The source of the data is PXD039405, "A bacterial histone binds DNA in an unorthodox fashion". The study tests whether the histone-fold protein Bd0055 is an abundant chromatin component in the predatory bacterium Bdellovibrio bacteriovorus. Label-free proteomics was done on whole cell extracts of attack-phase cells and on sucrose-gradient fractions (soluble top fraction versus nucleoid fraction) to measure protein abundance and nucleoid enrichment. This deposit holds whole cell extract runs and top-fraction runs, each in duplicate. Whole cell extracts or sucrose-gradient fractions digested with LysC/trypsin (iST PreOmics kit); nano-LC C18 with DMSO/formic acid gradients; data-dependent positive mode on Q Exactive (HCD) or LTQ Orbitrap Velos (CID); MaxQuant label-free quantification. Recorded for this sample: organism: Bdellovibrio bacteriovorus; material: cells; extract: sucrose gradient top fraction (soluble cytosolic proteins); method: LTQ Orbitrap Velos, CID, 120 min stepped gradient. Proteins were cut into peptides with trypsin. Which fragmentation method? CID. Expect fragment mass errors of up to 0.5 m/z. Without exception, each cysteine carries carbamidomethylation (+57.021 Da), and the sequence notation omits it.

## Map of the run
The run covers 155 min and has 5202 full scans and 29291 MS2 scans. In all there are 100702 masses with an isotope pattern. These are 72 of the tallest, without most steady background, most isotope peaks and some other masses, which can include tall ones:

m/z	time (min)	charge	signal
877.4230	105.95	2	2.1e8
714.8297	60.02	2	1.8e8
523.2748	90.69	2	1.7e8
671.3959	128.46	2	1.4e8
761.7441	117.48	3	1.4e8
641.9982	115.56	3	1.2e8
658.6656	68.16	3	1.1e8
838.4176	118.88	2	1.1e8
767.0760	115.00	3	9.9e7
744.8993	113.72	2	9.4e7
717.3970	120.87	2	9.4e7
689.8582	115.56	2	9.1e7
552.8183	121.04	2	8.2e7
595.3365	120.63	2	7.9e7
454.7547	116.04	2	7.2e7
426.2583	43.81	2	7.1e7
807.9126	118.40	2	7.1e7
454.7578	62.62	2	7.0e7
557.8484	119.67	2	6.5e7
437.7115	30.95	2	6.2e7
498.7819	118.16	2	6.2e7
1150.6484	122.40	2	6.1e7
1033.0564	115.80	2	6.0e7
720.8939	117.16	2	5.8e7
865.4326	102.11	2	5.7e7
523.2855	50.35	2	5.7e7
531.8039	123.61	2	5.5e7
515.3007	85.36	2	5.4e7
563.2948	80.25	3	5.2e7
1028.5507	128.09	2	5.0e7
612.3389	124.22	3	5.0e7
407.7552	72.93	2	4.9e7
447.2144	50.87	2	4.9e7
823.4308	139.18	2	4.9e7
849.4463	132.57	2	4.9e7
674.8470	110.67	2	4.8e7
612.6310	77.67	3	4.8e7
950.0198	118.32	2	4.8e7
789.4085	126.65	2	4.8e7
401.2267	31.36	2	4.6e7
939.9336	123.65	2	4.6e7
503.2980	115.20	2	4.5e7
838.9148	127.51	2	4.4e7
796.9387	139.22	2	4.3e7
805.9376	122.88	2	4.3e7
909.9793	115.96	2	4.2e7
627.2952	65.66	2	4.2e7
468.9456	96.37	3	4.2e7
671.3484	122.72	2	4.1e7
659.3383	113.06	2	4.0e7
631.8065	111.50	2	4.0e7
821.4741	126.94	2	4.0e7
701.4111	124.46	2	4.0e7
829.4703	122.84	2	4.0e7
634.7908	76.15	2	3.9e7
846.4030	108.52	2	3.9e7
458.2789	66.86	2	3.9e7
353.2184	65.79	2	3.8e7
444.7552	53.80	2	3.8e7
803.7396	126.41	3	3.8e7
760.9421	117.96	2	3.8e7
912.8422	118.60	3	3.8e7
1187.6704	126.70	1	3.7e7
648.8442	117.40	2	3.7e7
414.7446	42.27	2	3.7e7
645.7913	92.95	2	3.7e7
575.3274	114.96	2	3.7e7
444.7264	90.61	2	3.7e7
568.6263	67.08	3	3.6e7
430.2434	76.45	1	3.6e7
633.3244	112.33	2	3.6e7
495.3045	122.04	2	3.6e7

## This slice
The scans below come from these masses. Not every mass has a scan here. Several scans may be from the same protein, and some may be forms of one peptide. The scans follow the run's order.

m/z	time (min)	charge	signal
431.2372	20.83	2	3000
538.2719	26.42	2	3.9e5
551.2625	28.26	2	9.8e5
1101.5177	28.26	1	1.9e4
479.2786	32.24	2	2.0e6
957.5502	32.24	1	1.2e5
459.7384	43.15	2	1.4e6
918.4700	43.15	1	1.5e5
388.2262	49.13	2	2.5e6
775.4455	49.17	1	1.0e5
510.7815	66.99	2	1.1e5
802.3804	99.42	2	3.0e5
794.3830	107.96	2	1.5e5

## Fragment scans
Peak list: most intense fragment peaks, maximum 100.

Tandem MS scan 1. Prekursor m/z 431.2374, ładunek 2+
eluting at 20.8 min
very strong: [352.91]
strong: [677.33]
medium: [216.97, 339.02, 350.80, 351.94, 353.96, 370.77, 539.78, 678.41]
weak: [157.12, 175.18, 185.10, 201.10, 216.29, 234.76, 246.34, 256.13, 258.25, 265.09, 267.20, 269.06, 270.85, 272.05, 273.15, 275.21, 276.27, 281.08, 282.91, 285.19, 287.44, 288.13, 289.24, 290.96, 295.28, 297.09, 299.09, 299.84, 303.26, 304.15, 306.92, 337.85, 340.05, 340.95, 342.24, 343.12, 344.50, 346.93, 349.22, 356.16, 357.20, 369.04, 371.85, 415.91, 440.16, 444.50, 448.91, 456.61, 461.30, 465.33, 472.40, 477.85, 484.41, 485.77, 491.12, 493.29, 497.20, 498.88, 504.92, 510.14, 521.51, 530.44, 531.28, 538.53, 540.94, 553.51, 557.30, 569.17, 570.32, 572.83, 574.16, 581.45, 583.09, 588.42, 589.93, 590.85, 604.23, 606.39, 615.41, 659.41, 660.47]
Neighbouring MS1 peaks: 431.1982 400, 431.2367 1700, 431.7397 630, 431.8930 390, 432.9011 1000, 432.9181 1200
Candidate peptides: {"AIADDTKK": "80%"}
Peak labels:
275.21,y2 +KK
677.33,y6
339.02,y6++
370.77,b4
352.91,b4-H2O
343.12,a4
353.96,b4-H2O 13C
371.85,b4 13C
678.41,y6 13C

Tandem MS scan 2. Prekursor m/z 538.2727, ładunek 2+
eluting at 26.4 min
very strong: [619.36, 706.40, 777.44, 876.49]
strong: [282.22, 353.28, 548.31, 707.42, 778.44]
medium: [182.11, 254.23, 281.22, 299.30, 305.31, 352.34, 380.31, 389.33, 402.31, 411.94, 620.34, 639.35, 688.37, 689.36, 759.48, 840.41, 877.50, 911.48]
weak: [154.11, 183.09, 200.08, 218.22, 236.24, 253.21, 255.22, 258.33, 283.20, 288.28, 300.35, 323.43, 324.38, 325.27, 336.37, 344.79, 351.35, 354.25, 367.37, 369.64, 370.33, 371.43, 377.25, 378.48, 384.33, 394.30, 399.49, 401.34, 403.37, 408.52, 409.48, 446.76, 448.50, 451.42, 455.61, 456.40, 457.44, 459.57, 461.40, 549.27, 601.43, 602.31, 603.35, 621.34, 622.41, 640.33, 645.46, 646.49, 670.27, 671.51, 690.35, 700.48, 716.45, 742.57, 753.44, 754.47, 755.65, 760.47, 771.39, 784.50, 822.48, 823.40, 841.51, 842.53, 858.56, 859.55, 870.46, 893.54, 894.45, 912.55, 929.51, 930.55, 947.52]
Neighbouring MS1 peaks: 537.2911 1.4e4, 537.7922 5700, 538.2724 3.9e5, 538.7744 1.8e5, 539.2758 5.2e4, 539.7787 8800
Candidate peptides: {"QAVASAENSAK": "99%"}
Peak labels:
305.31,y3 +SAK
548.31,y5 +EN
619.36,y6 +A
706.40,y7 +S
777.44,y8 +A
389.33,y8++
876.49,y9 +V
200.08,b2 +QA
299.30,b3 +V
370.33,b4 +A
771.39,b8
402.31,y4-NH3
601.43,y6-H2O
602.31,y6-NH3
688.37,y7-H2O
759.48,y8-H2O
380.31,y8-H2O++
182.11,b2-H2O
281.22,b3-H2O
282.22,b3-NH3
352.34,b4-H2O
353.28,b4-NH3
639.35,b7-H2O
753.44,b8-H2O
840.41,b9-H2O
911.48,b10-H2O
354.25,b4-NH3 13C
403.37,y4-NH3 13C
549.27,y5 13C
620.34,y6 13C
707.42,y7 13C
778.44,y8 13C
877.50,y9 13C

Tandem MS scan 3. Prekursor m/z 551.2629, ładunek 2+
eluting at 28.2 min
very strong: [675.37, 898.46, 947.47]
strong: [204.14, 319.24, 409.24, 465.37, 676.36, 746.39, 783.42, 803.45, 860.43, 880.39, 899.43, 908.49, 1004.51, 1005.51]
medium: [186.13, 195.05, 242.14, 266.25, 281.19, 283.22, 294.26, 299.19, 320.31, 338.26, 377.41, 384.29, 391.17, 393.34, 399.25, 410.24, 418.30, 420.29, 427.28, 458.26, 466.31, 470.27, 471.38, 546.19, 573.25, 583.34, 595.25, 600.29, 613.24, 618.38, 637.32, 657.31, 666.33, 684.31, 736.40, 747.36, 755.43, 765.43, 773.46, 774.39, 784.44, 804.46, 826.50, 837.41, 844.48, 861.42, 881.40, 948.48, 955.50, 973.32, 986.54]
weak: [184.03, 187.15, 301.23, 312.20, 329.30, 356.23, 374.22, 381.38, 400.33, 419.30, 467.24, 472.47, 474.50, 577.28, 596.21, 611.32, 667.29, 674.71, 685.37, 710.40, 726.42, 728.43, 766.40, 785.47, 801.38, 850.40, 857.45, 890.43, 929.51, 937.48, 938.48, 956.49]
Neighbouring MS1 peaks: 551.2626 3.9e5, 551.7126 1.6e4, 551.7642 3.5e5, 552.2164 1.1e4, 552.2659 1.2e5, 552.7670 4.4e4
Candidate peptides: {"PGSGGAGEAVDGK": "99%"}
Peak labels:
204.14,y2 +GK
319.24,y3 +D
418.30,y4 +V
618.38,y6 +EA
675.37,y7 +G
746.39,y8 +A
803.45,y9 +G
860.43,y10 +G
947.47,y11 +S
1004.51,y12 +G
242.14,b3 +PGS
299.19,b4 +G
356.23,b5 +G
427.28,b6 +A
613.24,b8 +GE
684.31,b9 +A
783.42,b10 +V
898.46,b11 +D
955.50,b12 +G
186.13,y2-H2O
471.38,y5-H2O
600.29,y6-H2O
728.43,y8-H2O
929.51,y11-H2O
986.54,y12-H2O
281.19,b4-H2O
409.24,b6-H2O
595.25,b8-H2O
666.33,b9-H2O
765.43,b10-H2O
880.39,b11-H2O
937.48,b12-H2O
399.25,a6
755.43,a10
338.26,b5-H2O or y7++
410.24,b6-H2O 13C
419.30,y4 13C
596.21,b8-H2O 13C
667.29,b9-H2O 13C
676.36,y7 13C
685.37,b9 13C
747.36,y8 13C
766.40,b10-H2O 13C
784.44,b10 13C
804.46,y9 13C
861.42,y10 13C
881.40,b11-H2O 13C
899.43,b11 13C
948.48,y11 13C
1005.51,y12 13C

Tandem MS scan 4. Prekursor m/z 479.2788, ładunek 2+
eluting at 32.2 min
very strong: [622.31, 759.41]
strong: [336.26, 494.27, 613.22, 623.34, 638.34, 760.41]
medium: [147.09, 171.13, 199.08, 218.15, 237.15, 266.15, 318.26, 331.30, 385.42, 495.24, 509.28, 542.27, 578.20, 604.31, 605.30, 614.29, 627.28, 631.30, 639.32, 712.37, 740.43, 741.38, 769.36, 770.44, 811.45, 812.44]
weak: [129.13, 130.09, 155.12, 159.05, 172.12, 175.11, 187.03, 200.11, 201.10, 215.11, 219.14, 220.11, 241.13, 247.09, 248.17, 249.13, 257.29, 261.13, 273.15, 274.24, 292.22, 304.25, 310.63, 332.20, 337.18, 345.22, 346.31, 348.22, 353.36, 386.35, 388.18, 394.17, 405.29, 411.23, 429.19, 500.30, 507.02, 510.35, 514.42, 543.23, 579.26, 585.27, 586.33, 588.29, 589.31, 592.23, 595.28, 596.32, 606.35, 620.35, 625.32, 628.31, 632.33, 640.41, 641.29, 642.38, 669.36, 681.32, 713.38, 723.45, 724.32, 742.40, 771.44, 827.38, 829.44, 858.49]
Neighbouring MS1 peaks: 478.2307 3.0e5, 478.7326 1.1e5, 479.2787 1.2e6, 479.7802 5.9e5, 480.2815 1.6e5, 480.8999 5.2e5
Candidate peptides: {"VVHQYLAK": "99%"}
Peak labels:
147.09,y1 +K
218.15,y2 +A
331.30,y3 +L
494.27,y4 +Y
622.31,y5 +Q
759.41,y6 +H
858.49,y7 +V
199.08,b2 +VV
336.26,b3 +H
627.28,b5 +QY
740.43,b6 +L
811.45,b7 +A
129.13,y1-H2O
604.31,y5-H2O
605.30,y5-NH3
318.26,b3-H2O
171.13,a2
495.24,y4 13C
606.35,y5-NH3 13C
623.34,y5 13C
628.31,b5 13C
760.41,y6 13C
812.44,b7 13C

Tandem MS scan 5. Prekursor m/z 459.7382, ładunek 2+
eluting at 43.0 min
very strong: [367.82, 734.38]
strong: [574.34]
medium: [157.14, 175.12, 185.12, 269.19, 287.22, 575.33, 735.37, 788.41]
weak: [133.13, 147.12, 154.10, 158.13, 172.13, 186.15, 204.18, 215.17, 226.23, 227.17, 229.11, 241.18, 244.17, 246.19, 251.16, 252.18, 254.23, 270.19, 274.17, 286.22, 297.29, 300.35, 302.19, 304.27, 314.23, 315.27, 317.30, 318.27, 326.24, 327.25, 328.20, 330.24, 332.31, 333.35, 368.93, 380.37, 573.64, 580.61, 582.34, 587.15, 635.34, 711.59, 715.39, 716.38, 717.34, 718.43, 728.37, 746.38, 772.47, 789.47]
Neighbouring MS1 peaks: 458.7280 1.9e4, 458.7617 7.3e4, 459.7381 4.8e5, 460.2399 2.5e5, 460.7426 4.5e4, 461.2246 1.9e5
Candidate peptides: {"AICIEQGK": "99%"}
Peak labels:
204.18,y2 +GK
332.31,y3 +Q
574.34,y5 +IE
734.38,y6 +C
367.82,y6++
185.12,b2 +AI
715.39,b6
314.23,y3-H2O
717.34,y6-NH3
157.14,a2
317.30,a3
575.33,y5 13C
718.43,y6-NH3 13C
735.37,y6 13C

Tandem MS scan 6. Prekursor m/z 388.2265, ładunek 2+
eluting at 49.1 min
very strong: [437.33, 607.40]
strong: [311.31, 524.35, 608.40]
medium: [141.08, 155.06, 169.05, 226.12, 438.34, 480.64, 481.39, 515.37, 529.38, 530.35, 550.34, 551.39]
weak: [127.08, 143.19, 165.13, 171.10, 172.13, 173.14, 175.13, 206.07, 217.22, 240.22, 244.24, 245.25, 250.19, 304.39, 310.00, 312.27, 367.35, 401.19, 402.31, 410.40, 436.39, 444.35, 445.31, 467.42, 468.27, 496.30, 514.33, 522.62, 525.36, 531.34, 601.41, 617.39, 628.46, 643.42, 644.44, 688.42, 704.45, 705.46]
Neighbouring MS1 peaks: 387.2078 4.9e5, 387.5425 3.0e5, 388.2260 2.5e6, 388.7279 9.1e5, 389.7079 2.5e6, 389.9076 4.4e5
Candidate peptides: {"APGIVYR": "99%"}
Peak labels:
175.13,y1 +R
437.33,y3 +VY
550.34,y4 +I
607.40,y5 +G
704.45,y6 +P
169.05,b2 +AP
226.12,b3 +G
438.34,b5 +IV
141.08,a2
311.31,a4
551.39,y4 13C
608.40,y5 13C
705.46,y6 13C

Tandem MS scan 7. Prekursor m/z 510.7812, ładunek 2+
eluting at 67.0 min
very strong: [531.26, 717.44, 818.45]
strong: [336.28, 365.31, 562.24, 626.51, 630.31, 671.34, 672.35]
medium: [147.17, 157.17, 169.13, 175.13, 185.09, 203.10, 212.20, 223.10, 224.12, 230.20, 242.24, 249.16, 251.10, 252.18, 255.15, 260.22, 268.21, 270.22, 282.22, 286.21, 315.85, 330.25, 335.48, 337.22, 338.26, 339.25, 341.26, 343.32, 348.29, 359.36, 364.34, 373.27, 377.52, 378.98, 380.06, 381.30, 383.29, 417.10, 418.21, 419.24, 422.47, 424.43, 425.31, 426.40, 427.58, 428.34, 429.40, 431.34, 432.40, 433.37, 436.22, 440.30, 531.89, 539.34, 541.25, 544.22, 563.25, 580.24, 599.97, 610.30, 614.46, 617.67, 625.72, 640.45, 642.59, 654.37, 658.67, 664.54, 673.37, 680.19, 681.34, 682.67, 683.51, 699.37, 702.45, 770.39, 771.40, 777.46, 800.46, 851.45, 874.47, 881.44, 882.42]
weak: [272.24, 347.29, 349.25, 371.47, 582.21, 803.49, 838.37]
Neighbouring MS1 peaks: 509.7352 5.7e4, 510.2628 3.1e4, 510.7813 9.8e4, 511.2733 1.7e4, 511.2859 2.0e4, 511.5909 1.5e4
Candidate peptides: {"TTTSVGDVLK": "99%"}
Peak labels:
147.17,y1 +K
260.22,y2 +L
531.26,y5 +GDV
630.31,y6 +V
717.44,y7 +S
818.45,y8 +T
203.10,b2 +TT
874.47,b9
341.26,y3-H2O
699.37,y7-H2O
800.46,y8-H2O
185.09,b2-H2O
286.21,b3-H2O
175.13,a2
359.36,y3 or y7++

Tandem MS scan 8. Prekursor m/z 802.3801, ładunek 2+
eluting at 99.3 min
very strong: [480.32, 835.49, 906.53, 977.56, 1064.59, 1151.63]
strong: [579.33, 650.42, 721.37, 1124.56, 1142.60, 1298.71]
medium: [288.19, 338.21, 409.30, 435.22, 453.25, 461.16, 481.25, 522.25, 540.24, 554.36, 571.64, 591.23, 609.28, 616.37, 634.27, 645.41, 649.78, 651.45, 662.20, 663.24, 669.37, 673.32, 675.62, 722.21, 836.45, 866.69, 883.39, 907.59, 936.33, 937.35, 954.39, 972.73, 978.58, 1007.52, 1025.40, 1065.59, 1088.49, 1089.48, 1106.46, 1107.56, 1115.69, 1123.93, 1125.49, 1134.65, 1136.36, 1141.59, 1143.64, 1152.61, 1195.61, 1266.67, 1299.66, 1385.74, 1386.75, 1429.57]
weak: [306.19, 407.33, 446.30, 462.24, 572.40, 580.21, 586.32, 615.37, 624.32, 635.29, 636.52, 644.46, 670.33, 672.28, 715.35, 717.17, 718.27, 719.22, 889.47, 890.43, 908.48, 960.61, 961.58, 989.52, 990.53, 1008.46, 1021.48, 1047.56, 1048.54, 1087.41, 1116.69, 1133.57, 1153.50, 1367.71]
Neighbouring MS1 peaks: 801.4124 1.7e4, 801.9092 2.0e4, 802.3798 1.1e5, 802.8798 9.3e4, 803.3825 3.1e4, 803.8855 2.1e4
Candidate peptides: {"M[Oxidation]ASFSSAANAAVAAYR": "99%"}
Peak labels:
338.21,y2 +YR
409.30,y3 +A
480.32,y4 +A
579.33,y5 +V
650.42,y6 +A
721.37,y7 +A
835.49,y8 +N
906.53,y9 +A
977.56,y10 +A
1064.59,y11 +S
1151.63,y12 +S
1298.71,y13 +F
1385.74,y14 +S
306.19,b3 +M[Oxidation]AS
453.25,b4 +F
540.24,b5 +S
883.39,b9
954.39,b10 +A
1025.40,b11 +A
1124.56,b12 +V
1195.61,b13 +A
1266.67,b14 +A
889.47,y9-NH3
960.61,y10-NH3
1047.56,y11-NH3
1133.57,y12-H2O
1134.65,y12-NH3
1367.71,y14-H2O
288.19,b3-H2O
435.22,b4-H2O
522.25,b5-H2O
609.28,b6-H2O
937.35,b10-NH3
1007.52,b11-H2O
1106.46,b12-H2O
1107.56,b12-NH3
481.25,y4 13C
580.21,y5 13C
651.45,y6 13C
722.21,y7 13C
836.45,y8 13C
907.59,y9 13C
978.58,y10 13C
1065.59,y11 13C
1125.49,b12 13C
1152.61,y12 13C
1299.66,y13 13C
1386.75,y14 13C

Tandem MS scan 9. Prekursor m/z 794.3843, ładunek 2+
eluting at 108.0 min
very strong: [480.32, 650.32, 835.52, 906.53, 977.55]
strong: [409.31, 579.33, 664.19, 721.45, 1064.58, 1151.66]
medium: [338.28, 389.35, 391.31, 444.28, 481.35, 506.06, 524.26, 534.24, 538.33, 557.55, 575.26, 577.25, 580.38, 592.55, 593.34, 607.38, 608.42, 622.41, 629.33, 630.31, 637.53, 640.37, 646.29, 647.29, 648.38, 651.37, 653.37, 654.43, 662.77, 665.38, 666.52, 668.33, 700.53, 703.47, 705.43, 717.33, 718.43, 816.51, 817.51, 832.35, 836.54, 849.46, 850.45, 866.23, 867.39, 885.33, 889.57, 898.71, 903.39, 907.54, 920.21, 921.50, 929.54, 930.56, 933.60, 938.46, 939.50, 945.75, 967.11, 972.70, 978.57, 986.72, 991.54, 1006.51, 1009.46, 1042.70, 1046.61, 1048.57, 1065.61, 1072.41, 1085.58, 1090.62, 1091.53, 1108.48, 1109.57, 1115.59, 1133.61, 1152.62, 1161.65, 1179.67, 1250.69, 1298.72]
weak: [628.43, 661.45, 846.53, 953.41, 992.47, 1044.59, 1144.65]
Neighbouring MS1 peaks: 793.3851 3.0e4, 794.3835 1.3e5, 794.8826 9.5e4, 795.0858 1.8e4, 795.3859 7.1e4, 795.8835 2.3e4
Relative to scan 8, the neutral mass is about 15.99 Da lighter. Recurring here: that scan's y6, y7, y8, y9, y10, y11, y12 and y13. Shifted by that mass: scan 8's b5 to 524.26, b10 to 938.46, b11 to 1009.46, b12 to 1108.48, b13 to 1179.67.
Candidate peptides: {"MASFSSAANAAVAAYR": "99%"}
Peak labels:
338.28,y2 +YR
409.31,y3 +A
480.32,y4 +A
579.33,y5 +V
650.32,y6 +A
721.45,y7 +A
835.52,y8 +N
906.53,y9 +A
977.55,y10 +A
1064.58,y11 +S
1151.66,y12 +S
1298.72,y13 +F
524.26,b5
938.46,b10
1009.46,b11 +A
1108.48,b12 +V
1179.67,b13 +A
1250.69,b14 +A
391.31,y3-H2O
703.47,y7-H2O
889.57,y9-NH3
1046.61,y11-H2O
1133.61,y12-H2O
593.34,b6-H2O
849.46,b9-H2O
921.50,b10-NH3
991.54,b11-H2O
1090.62,b12-H2O
1161.65,b13-H2O
481.35,y4 13C
580.38,y5 13C
651.37,y6 13C
836.54,y8 13C
907.54,y9 13C
939.50,b10 13C
978.57,y10 13C
1065.61,y11 13C
1109.57,b12 13C
1152.62,y12 13C

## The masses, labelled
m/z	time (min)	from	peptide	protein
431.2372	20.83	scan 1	AIADDTKK (uncertain)	atpA, if the peptide is right
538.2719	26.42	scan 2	QAVASAENSAK	Uncharacterized protein (Q6MQE4)
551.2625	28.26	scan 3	PGSGGAGEAVDGK	Uncharacterized protein (Q6MQE4)
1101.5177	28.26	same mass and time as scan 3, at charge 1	PGSGGAGEAVDGK	Uncharacterized protein (Q6MQE4)
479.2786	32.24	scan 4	VVHQYLAK	jag
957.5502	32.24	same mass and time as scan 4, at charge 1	VVHQYLAK	jag
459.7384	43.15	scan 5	AICIEQGK	jag
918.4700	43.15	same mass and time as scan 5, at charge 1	AICIEQGK	jag
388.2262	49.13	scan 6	APGIVYR	atpA
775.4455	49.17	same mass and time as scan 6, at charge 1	APGIVYR	atpA
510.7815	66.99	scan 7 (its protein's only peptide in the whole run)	TTTSVGDVLK	DUF3570 domain-containing protein (Q6MQ34) (rests on one peptide)
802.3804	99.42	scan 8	M[Oxidation]ASFSSAANAAVAAYR	Uncharacterized protein (Q6MQE4)
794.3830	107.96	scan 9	MASFSSAANAAVAAYR	Uncharacterized protein (Q6MQE4)

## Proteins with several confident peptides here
- Scans 2, 3, 8 and 9: 3 peptides of Uncharacterized protein (Bd0527, Q6MQE4). These scans cover residues 73-88, 128-138 and 265-277 of its 403 residues.
- Scans 4 and 5: 2 peptides of Highly similar to B. subtilis Jag protein (jag, Q6MGL4). These scans cover residues 120-127 and 141-148 of its 186 residues.